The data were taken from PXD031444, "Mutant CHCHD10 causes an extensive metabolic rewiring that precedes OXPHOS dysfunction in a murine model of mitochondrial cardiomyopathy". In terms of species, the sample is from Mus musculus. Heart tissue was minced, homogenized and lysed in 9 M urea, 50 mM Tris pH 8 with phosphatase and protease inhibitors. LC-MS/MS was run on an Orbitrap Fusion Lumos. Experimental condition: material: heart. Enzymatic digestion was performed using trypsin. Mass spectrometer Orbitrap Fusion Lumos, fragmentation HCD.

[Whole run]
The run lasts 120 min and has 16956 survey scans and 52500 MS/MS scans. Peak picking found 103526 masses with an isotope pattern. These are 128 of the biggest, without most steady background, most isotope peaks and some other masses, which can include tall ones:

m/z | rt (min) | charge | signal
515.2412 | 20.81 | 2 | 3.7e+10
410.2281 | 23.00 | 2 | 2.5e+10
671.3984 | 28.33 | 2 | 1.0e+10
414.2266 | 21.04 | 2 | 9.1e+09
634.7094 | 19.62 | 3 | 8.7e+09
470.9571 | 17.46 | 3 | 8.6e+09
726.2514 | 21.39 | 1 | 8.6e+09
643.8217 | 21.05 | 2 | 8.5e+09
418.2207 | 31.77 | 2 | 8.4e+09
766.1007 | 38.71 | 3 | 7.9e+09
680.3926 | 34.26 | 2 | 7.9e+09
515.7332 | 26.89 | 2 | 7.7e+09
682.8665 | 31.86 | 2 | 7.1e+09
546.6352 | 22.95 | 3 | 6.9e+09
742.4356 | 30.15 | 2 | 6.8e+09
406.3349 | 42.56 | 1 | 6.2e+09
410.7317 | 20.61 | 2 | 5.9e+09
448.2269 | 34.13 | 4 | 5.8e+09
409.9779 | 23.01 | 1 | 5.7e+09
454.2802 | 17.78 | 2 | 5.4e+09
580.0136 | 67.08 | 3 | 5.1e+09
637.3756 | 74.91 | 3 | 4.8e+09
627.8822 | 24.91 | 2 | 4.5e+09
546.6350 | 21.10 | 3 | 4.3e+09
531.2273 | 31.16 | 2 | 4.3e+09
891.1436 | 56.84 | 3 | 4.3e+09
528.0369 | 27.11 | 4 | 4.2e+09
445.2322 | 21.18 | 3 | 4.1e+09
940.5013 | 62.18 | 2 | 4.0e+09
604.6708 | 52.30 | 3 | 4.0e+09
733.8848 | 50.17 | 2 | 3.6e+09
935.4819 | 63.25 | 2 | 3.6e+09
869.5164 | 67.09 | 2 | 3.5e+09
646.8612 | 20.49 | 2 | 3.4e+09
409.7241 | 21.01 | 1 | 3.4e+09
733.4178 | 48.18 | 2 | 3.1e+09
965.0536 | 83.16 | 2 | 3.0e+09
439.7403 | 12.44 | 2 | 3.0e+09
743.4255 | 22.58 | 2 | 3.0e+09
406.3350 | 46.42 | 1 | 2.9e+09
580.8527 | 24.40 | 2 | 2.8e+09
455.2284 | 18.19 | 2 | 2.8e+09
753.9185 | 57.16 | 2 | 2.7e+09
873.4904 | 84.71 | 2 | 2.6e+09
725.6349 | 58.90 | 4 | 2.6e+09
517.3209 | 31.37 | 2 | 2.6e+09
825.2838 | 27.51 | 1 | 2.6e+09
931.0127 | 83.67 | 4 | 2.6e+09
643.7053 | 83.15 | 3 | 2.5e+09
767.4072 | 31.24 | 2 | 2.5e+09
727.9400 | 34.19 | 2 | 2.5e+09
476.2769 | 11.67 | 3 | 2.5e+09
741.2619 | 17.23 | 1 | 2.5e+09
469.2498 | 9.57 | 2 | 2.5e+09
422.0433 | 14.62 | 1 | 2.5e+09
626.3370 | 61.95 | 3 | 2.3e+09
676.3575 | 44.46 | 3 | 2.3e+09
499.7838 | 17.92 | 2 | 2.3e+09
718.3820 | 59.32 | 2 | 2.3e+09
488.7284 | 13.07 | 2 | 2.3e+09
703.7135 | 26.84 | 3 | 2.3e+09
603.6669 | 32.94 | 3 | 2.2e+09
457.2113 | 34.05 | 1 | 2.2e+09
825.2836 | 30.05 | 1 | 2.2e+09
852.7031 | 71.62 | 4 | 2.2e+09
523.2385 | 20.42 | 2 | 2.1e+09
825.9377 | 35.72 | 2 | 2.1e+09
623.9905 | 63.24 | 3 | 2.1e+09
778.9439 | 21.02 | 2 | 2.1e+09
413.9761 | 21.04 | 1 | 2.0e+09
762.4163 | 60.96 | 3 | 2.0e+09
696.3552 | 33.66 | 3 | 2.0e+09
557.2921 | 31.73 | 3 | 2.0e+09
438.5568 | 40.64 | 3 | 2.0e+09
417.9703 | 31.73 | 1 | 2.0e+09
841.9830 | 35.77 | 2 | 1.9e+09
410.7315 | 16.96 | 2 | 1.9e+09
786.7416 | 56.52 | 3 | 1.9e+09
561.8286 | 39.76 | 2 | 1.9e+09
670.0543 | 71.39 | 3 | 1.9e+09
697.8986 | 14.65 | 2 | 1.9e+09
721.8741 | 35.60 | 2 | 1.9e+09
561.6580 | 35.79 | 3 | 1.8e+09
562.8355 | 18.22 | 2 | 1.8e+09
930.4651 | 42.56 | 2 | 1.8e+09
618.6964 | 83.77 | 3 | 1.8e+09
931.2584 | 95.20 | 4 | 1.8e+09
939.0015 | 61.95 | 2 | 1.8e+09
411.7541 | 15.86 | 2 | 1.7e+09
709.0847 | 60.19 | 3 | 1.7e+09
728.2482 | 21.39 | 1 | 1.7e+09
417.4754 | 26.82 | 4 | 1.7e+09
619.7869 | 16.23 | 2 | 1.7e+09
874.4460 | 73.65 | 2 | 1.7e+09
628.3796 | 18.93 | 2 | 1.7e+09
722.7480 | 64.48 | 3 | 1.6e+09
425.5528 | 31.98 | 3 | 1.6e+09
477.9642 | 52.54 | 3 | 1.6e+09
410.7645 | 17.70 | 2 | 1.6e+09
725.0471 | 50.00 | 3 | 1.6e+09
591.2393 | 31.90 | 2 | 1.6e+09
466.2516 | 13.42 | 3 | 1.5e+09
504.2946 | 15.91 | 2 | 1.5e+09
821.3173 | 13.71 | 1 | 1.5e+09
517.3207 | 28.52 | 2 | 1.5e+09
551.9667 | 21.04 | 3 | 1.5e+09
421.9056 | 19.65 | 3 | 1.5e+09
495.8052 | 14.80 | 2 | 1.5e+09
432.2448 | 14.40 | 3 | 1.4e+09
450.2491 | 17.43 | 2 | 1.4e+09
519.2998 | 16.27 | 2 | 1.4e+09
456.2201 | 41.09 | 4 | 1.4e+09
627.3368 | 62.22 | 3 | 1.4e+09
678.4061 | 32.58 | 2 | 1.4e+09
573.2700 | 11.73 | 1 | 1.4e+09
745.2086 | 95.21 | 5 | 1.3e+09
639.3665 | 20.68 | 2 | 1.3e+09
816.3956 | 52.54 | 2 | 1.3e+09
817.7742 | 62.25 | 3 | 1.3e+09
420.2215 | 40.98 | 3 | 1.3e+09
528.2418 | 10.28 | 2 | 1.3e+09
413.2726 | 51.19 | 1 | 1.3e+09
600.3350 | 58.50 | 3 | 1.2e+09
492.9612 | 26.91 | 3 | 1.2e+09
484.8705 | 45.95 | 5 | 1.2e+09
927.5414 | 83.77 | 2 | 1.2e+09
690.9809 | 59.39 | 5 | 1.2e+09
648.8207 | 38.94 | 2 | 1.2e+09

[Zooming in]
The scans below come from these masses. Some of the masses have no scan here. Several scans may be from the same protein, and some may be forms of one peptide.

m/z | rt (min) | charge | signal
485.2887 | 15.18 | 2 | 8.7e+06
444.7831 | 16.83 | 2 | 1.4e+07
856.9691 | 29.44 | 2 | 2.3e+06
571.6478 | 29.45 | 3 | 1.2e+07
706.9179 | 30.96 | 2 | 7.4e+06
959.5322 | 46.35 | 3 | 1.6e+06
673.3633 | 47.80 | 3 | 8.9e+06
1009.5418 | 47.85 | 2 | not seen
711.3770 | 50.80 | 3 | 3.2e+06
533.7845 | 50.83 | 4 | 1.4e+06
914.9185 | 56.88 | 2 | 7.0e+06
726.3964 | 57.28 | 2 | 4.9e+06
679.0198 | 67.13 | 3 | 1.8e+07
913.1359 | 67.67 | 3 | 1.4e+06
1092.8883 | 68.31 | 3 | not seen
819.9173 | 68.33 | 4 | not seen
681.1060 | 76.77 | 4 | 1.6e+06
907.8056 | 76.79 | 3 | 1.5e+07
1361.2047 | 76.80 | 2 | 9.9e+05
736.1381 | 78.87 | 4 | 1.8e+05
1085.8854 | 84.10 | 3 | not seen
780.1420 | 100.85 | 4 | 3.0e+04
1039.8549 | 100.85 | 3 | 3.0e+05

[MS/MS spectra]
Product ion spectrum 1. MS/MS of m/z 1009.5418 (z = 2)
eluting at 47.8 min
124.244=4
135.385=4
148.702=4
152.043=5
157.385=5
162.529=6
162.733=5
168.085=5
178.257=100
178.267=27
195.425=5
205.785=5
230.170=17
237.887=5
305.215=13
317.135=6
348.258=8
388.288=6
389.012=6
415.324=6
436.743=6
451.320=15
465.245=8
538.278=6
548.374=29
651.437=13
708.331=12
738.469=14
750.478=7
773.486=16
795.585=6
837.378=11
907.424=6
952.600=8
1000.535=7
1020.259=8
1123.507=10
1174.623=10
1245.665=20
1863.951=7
Top hit: (tmtpro)-C(cam)QDETQTISSLK(tmtpro)
Certainty: firm
Protein: Epidermal growth factor receptor substrate 15-like 1 (Eps15l1, Q60902)
Fragment assignments:
305.215	cleaved tag
451.320	y1
465.245	b1
651.437	y3
708.331	b3
738.469	y4
837.378	b4
952.600	y6
1000.535	parent-H2O^2

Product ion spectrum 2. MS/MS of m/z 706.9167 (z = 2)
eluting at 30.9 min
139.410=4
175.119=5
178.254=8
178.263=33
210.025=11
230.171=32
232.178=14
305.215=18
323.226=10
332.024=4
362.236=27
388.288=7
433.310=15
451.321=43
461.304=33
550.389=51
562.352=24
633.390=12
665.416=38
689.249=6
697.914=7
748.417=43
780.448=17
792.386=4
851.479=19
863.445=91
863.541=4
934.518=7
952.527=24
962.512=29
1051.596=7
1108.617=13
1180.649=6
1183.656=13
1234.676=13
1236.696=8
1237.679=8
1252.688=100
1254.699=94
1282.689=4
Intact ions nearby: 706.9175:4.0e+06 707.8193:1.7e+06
Top hit: (tmtpro)-GVTADDVK(tmtpro)
Certainty: firm
Protein: Malate dehydrogenase, cytoplasmic (Mdh1, P14152)
Fragment assignments:
305.215	cleaved tag
362.236	b1
433.310	a2
451.321	y1
461.304	b2
550.389	y2
562.352	b3
633.390	b4
665.416	y3
697.914	parent-H2O^2
748.417	b5
780.448	y4
851.479	y5
863.445	b6
934.518	y6-H2O
952.527	y6
962.512	b7
1051.596	y7

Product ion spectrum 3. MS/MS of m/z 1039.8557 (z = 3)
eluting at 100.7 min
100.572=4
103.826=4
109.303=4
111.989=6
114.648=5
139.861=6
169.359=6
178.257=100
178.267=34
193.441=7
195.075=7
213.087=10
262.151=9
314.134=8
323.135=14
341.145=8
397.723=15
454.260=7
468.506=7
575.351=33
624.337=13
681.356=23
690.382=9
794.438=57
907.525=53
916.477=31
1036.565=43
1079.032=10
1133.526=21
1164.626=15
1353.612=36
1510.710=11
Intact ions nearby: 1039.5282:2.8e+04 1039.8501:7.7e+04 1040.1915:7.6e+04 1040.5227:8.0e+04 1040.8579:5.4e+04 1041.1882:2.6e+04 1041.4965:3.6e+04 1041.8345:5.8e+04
Top hit: (tmtpro)-DFNLLEQTETLGVGYGC(cam)PEDSLISR
Certainty: good
Protein: Laminin subunit alpha-4 (Lama4, P97927)
Fragment assignments:
262.151	y2
575.351	y5
681.356	b3
690.382	y6
794.438	b4
907.525	b5
916.477	y8
1036.565	b6
1133.526	y10
1164.626	b7
1353.612	y12

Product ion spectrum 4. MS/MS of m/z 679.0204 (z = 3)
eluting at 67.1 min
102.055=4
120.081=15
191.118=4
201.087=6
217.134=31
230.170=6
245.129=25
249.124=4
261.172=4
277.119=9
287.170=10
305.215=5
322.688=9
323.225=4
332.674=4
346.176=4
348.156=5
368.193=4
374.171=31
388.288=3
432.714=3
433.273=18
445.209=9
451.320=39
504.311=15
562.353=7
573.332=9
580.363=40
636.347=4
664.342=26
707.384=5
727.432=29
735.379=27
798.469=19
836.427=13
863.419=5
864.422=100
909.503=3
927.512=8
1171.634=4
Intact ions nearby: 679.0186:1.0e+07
Top hit: (tmtpro)-QAC(cam)AEPFEAFEK(tmtpro)
Certainty: firm
Protein: Coiled-coil-helix-coiled-coil-helix domain-containing protein 5 (Chchd5, Q9CQP3)
Fragment assignments:
102.055	imm. E
120.081	imm. F
201.087	AE internal
217.134	PF-CO internal
245.129	PF internal
249.124	FE-CO internal
277.119	FE internal
305.215	cleaved tag
348.156	FEA internal
374.171	EPF internal
433.273	b1
445.209	AEPF internal
451.320	y1
504.311	b2
562.353	y2-H2O
580.363	y2
636.347	a3
664.342	b3
707.384	a4
727.432	y3
735.379	b4
798.469	y4
836.427	a5
864.422	b5
909.503	y5-H2O
927.512	y5
1171.634	y7

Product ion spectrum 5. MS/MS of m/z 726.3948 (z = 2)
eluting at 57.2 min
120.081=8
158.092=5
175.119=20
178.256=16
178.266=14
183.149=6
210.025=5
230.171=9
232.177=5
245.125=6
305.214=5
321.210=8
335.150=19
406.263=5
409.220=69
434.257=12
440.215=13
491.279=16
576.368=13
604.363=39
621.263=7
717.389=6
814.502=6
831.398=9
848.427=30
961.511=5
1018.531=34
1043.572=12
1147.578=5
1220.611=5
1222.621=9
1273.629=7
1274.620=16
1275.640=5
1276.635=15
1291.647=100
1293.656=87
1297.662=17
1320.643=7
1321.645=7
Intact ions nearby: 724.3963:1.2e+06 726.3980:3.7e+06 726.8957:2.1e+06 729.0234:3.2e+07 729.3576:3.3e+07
Top hit: (tmtpro)-EGLPINDFSR
Certainty: firm
Protein: Malate dehydrogenase, cytoplasmic (Mdh1, P14152)
Fragment assignments:
120.081	imm. F
158.092	y1-NH3
175.119	y1
245.125	y2-NH3
305.214	cleaved tag
406.263	a1
409.220	y3
434.257	b1
440.215	PIND internal
491.279	b2
576.368	a3
604.363	b3
621.263	y5-NH3
717.389	parent-H2O^2
814.502	b5
831.398	y7-NH3
848.427	y7
961.511	y8
1018.531	y9
1043.572	b7

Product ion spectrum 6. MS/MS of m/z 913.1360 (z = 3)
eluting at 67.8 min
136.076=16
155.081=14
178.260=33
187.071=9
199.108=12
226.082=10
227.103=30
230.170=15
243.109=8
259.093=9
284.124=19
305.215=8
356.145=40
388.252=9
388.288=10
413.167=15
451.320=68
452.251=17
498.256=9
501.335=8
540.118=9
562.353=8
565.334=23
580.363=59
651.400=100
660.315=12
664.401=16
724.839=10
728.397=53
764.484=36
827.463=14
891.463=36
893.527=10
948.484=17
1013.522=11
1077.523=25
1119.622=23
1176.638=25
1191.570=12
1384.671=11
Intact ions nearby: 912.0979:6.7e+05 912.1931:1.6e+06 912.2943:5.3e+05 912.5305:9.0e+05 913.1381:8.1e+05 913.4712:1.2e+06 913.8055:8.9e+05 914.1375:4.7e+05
Top hit: (tmtpro)-M(ox)LYYGENQELGPEEIAEK(tmtpro)
Certainty: firm
Protein: Laminin subunit alpha-4 (Lama4, P97927)
Fragment assignments:
136.076	imm. Y
155.081	GP internal
187.071	GE internal
199.108	PE-CO internal
227.103	PE internal
243.109	NQ internal
259.093	EE internal
284.124	GPE internal
305.215	cleaved tag
356.145	PEE internal
413.167	GPEE internal
451.320	y1
452.251	b1
501.335	b2-CH4SO
562.353	y2-H2O
565.334	b2
580.363	y2
651.400	y3
664.401	b3-CH4SO
728.397	b3
764.484	y4
827.463	b4-CH4SO
891.463	b4
893.527	y5
948.484	b5
1013.522	b6-CH4SO
1077.523	b6
1119.622	y7
1176.638	y8
1191.570	b7
1384.671	b9-CH4SO

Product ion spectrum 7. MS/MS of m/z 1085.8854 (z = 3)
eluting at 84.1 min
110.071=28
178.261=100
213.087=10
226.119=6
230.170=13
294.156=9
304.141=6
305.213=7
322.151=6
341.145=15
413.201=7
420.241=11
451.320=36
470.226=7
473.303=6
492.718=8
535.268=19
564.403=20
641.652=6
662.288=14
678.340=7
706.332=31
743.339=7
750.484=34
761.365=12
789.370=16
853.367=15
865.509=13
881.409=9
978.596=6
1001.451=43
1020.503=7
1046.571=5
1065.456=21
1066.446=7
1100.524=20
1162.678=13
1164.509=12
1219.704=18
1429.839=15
Top hit: unidentified
Several fragments fit a peptide of similar m/z: (tmtpro)-DDGNM(ox)PDVPSHPQDPLGPSLDWLK(tmtpro) (3+, m/z 1085.55): y1 451.320, b2 535.268, y2 564.403, b4 706.332, y3 750.484, b5 853.367, y4 865.509, y5 978.596, y7 1162.678, b8 1164.509, y8 1219.704, y10 1429.839

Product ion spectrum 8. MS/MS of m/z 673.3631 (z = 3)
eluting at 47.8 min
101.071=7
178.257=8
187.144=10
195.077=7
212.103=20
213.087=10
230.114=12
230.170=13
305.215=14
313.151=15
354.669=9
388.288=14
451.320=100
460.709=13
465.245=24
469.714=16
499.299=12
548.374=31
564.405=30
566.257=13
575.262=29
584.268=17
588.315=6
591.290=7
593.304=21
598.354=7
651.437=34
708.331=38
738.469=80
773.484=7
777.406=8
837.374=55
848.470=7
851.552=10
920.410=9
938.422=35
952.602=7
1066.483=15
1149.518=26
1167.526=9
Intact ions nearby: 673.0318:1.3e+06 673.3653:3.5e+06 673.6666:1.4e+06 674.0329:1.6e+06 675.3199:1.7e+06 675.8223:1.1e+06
Same neutral mass as scan 1, in a different charge state and at about the same time. Shared peaks include scan 1's b1, b3, b4, y1, y3, y4 and y6.
Top hit: (tmtpro)-C(cam)QDETQTISSLK(tmtpro)
Certainty: firm
Protein: Epidermal growth factor receptor substrate 15-like 1 (Eps15l1, Q60902)
Fragment assignments:
101.071	imm. Q
212.103	TQ-H2O internal
230.114	TQ internal
305.215	cleaved tag
451.320	y1
465.245	b1
564.405	y2
593.304	b2
651.437	y3
708.331	b3
738.469	y4
837.374	b4
851.552	y5
920.410	b5-H2O
938.422	b5
952.602	y6
1066.483	b6
1149.518	b7-H2O
1167.526	b7

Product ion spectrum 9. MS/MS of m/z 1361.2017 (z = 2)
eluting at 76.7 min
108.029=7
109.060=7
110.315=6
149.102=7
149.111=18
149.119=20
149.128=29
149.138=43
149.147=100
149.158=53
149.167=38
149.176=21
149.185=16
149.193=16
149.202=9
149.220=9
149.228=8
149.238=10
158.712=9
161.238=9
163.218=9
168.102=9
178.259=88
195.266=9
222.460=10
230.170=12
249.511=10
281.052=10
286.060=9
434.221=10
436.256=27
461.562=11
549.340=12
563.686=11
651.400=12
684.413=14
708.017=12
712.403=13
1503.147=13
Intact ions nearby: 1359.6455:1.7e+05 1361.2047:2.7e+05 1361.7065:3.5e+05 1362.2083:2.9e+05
Relative to scan 6, the neutral mass is about 16.00 Da lighter. The peaks in common include that scan's y3. Shifted by that mass: that scan's b1 to 436.256, b2 to 549.340, b3 to 712.403.
Top hit: (tmtpro)-MLYYGENQELGPEEIAEK(tmtpro)
Certainty: tentative
Protein: Laminin subunit alpha-4 (Lama4, P97927), if the peptide is right
Fragment assignments:
436.256	b1
549.340	b2
651.400	y3
684.413	a3
712.403	b3

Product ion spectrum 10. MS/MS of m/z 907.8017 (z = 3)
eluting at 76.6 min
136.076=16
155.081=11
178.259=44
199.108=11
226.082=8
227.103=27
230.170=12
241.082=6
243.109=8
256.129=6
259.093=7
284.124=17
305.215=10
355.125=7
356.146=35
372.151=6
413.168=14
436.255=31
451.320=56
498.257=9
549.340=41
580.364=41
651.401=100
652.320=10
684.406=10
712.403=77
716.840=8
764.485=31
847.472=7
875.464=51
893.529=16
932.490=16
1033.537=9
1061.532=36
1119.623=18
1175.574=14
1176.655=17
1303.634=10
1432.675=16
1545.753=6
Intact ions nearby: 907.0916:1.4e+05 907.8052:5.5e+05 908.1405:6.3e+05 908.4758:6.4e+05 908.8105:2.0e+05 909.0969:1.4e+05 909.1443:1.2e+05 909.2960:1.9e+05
Compared with scan 6, the neutral mass is about 16.00 Da lighter. Shared peaks include that scan's y1, y2, y3, y4, y5, y7 and y8. Shifted by that mass: scan 6's b1 to 436.255, b2 to 549.340, b3 to 712.403, b4 to 875.464, b5 to 932.490.
Top hit: (tmtpro)-MLYYGENQELGPEEIAEK(tmtpro)
Certainty: firm
Protein: Laminin subunit alpha-4 (Lama4, P97927)
Fragment assignments:
136.076	imm. Y
155.081	GP internal
199.108	PE-CO internal
227.103	PE internal
241.082	EE-H2O internal
243.109	NQ internal
259.093	EE internal
284.124	GPE internal
305.215	cleaved tag
356.146	PEE internal
372.151	ENQ internal
413.168	GPEE internal
436.255	b1
451.320	y1
549.340	b2
580.364	y2
651.401	y3
684.406	a3
712.403	b3
764.485	y4
847.472	a4
875.464	b4
893.529	y5
932.490	b5
1033.537	a6
1061.532	b6
1119.623	y7
1175.574	b7
1176.655	y8
1303.634	b8
1432.675	b9
1545.753	b10

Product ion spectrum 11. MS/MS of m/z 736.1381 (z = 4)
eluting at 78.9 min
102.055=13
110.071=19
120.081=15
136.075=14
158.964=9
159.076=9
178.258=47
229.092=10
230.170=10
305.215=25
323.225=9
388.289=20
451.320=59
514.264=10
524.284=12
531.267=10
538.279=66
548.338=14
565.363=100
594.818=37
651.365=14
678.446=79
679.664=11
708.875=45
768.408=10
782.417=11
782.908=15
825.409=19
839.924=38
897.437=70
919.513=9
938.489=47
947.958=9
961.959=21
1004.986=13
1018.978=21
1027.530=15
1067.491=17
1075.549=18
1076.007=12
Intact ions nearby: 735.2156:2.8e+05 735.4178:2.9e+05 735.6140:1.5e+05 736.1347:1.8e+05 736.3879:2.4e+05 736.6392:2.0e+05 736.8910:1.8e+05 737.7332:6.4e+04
Top hit: (tmtpro)-YDNQIHIIDFDDENNIINK(tmtpro)
Certainty: firm
Protein: EARP and GARP complex-interacting protein 1 (Eipr1, Q8K0G5)
Fragment assignments:
102.055	imm. E
110.071	imm. H
120.081	imm. F
136.075	imm. Y
229.092	NN internal
305.215	cleaved tag
451.320	y1
538.279	b6^2
548.338	y2-NH3
565.363	y2
594.818	b7^2
651.365	b8^2
678.446	y3
708.875	b9^2
782.417	b10^2
825.409	b4
839.924	b11^2
897.437	b12^2
938.489	b5
961.959	b13^2
1018.978	b14^2
1067.491	b15-NH3^2
1075.549	b6
1076.007	b15^2

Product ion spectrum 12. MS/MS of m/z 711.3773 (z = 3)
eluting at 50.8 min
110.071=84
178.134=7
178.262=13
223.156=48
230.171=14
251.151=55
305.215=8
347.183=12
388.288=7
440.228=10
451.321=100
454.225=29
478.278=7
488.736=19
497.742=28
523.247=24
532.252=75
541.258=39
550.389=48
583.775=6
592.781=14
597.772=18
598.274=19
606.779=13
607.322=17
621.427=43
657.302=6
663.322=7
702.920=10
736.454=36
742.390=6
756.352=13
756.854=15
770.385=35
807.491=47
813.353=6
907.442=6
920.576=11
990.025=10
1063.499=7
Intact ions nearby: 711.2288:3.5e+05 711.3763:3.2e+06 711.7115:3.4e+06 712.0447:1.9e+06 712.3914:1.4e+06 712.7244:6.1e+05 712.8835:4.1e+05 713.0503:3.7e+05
Top hit: HLNLEYHSSMIADAVK(tmtpro)
Certainty: firm
Protein: Isocitrate dehydrogenase [NAD] subunit, mitochondrial (Idh3b, Q91VA7)
Fragment assignments:
110.071	imm. H
223.156	a2
251.151	b2
305.215	cleaved tag
347.183	b3-H2O
451.321	y1
454.225	b7^2
478.278	b4
488.736	b8-H2O^2
497.742	b8^2
532.252	b9-H2O^2
541.258	b9^2
550.389	y2
597.772	b10-H2O^2
598.274	b10-H2O^2 13C
606.779	b10^2
607.322	b5
621.427	y3
663.322	b11^2
736.454	y4
742.390	a6
756.352	b13^2
756.854	b13^2 13C
770.385	b6
807.491	y5
907.442	b7
920.576	y6
1063.499	b9-H2O

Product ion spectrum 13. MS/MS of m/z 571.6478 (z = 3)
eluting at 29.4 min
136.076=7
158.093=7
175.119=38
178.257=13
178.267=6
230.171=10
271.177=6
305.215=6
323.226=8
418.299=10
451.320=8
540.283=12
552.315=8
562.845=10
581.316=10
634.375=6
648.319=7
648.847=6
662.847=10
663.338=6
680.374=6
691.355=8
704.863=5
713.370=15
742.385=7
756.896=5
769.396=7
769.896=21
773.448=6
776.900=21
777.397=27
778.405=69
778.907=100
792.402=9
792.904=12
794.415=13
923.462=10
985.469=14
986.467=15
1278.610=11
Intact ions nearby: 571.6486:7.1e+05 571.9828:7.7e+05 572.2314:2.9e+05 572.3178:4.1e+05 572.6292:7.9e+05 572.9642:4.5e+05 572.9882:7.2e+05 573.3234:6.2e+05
Top hit: (tmtpro)-LSERENQYTLR
Certainty: firm
Protein: Laminin subunit alpha-4 (Lama4, P97927)
Fragment assignments:
136.076	imm. Y
158.093	y1-NH3
175.119	y1
271.177	y2-NH3
305.215	cleaved tag
418.299	b1
540.283	y8^2
552.315	y4
581.316	b7^2
634.375	b3
648.319	y10^2
662.847	b8^2
680.374	y5
704.863	b9-NH3^2
713.370	b9^2
773.448	b4-NH3
777.397	y6-NH3
794.415	y6
923.462	y7
1278.610	y10-NH3

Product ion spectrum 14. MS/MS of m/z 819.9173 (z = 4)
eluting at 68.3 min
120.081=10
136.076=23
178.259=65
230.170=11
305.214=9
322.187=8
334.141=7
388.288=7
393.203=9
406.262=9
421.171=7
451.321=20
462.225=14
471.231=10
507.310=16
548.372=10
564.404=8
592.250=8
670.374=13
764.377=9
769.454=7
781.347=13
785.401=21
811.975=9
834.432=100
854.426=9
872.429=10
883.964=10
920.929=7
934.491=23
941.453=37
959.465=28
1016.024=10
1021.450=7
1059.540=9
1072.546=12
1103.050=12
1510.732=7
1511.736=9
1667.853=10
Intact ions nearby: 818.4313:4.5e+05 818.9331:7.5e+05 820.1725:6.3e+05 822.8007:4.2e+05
Top hit: (tmtpro)-TTYDSSLSSYTVPLEK(tmtpro)DNSEEFR
Certainty: firm
Protein: Ataxin-2-like protein (Atxn2l, Q7TQH0)
Fragment assignments:
120.081	imm. F
136.076	imm. Y
305.214	cleaved tag
322.187	y2
406.262	b1
507.310	b2
670.374	b3
781.347	y6
785.401	b4
834.432	y11^2
854.426	b5-H2O
872.429	b5
883.964	y12^2
934.491	y13^2
941.453	b6-H2O
959.465	b6
1016.024	y14^2
1059.540	y15^2
1072.546	b7
1103.050	y16^2
1510.732	b11
1511.736	b11 13C
1667.853	y11

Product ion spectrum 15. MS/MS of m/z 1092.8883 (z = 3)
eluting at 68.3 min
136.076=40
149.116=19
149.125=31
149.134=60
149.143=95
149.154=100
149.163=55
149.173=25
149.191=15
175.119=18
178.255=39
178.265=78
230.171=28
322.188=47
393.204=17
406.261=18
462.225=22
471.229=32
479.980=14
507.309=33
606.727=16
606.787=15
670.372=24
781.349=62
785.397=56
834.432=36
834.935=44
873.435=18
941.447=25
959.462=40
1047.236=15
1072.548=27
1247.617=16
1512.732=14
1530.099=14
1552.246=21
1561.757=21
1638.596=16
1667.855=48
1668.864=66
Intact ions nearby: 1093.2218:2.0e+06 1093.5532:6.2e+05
Same neutral mass as scan 14, at another charge and at about the same time. The peaks in common include that scan's b3, b4, b6, b7, y2, y6, y11 and y11^2.
Top hit: (tmtpro)-TTYDSSLSSYTVPLEK(tmtpro)DNSEEFR
Certainty: good
Protein: Ataxin-2-like protein (Atxn2l, Q7TQH0)
Fragment assignments:
136.076	imm. Y
175.119	y1
322.188	y2
406.261	b1
507.309	b2
670.372	b3
781.349	y6
785.397	b4
834.432	y11^2
834.935	y11^2 13C
941.447	b6-H2O
959.462	b6
1072.548	b7
1667.855	y11
1668.864	y11 13C

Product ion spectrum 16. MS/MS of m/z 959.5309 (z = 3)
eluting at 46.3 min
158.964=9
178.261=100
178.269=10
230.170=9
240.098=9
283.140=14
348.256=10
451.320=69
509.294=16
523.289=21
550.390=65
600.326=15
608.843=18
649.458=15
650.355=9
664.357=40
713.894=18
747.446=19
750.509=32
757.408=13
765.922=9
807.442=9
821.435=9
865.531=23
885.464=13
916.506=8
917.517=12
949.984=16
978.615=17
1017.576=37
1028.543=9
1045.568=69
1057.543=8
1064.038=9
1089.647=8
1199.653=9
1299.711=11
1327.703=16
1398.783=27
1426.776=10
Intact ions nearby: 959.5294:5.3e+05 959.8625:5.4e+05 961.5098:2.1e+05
Top hit: (tmtpro)-RGAGTP(ox)GQPGQVSQQELDTVVK(tmtpro)
Certainty: fair
Protein: Protein ERGIC-53 (Lman1, Q9D0F3), if the peptide is right
Fragment assignments:
283.140	GQP internal
451.320	y1
523.289	b8^2
550.390	y2
600.326	b10^2
649.458	y3
664.357	b11^2
713.894	b12^2
747.446	b5
750.509	y4
757.408	b13^2
821.435	b14^2
865.531	y5
885.464	b15^2
916.506	y14^2
917.517	b7
949.984	b16^2
978.615	y6
1017.576	a8
1028.543	b8-NH3
1045.568	b8
1064.038	b18^2
1089.647	y7-H2O
1199.653	b10
1299.711	a11
1327.703	b11
1398.783	a12
1426.776	b12

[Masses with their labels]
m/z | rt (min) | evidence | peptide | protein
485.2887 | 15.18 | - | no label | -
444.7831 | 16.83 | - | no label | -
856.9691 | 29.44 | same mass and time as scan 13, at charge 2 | (tmtpro)-LSERENQYTLR | Lama4
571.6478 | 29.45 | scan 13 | (tmtpro)-LSERENQYTLR | Lama4
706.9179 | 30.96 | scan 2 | (tmtpro)-GVTADDVK(tmtpro) | Mdh1
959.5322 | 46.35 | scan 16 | (tmtpro)-RGAGTP(ox)GQPGQVSQQELDTVVK(tmtpro) (uncertain) | Lman1, if the peptide is right
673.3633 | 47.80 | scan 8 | (tmtpro)-C(cam)QDETQTISSLK(tmtpro) | Eps15l1
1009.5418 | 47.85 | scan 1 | (tmtpro)-C(cam)QDETQTISSLK(tmtpro) | Eps15l1
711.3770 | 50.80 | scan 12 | HLNLEYHSSMIADAVK(tmtpro) | Idh3b
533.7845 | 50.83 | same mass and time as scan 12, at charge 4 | HLNLEYHSSMIADAVK(tmtpro) | Idh3b
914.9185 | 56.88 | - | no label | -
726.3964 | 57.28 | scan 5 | (tmtpro)-EGLPINDFSR | Mdh1
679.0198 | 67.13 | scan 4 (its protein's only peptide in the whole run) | (tmtpro)-QAC(cam)AEPFEAFEK(tmtpro) | Chchd5 (rests on one peptide)
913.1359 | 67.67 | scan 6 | (tmtpro)-M(ox)LYYGENQELGPEEIAEK(tmtpro) | Lama4
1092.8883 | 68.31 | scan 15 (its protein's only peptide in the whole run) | (tmtpro)-TTYDSSLSSYTVPLEK(tmtpro)DNSEEFR | Atxn2l (rests on one peptide)
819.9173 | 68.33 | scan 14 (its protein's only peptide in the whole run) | (tmtpro)-TTYDSSLSSYTVPLEK(tmtpro)DNSEEFR | Atxn2l (rests on one peptide)
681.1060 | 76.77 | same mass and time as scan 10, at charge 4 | (tmtpro)-MLYYGENQELGPEEIAEK(tmtpro) | Lama4
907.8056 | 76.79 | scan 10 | (tmtpro)-MLYYGENQELGPEEIAEK(tmtpro) | Lama4
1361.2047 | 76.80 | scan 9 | (tmtpro)-MLYYGENQELGPEEIAEK(tmtpro) (uncertain) | Lama4, if the peptide is right
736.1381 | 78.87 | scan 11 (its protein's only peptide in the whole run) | (tmtpro)-YDNQIHIIDFDDENNIINK(tmtpro) | Eipr1 (rests on one peptide)
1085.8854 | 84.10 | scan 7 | no label | -
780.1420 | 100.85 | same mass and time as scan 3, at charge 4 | (tmtpro)-DFNLLEQTETLGVGYGC(cam)PEDSLISR | Lama4
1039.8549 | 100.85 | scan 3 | (tmtpro)-DFNLLEQTETLGVGYGC(cam)PEDSLISR | Lama4

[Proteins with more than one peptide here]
- Scans 2 and 5: 2 peptides of Malate dehydrogenase, cytoplasmic (Mdh1, P14152). These scans cover residues 172-179 and 301-310 of its 334 residues.
- Scans 3, 6, 10 and 13: 3 peptides of Laminin subunit alpha-4 (Lama4, P97927). These scans cover residues 318-328, 395-412 and 1206-1230 of its 1816 residues. Scan 9 may belong here too.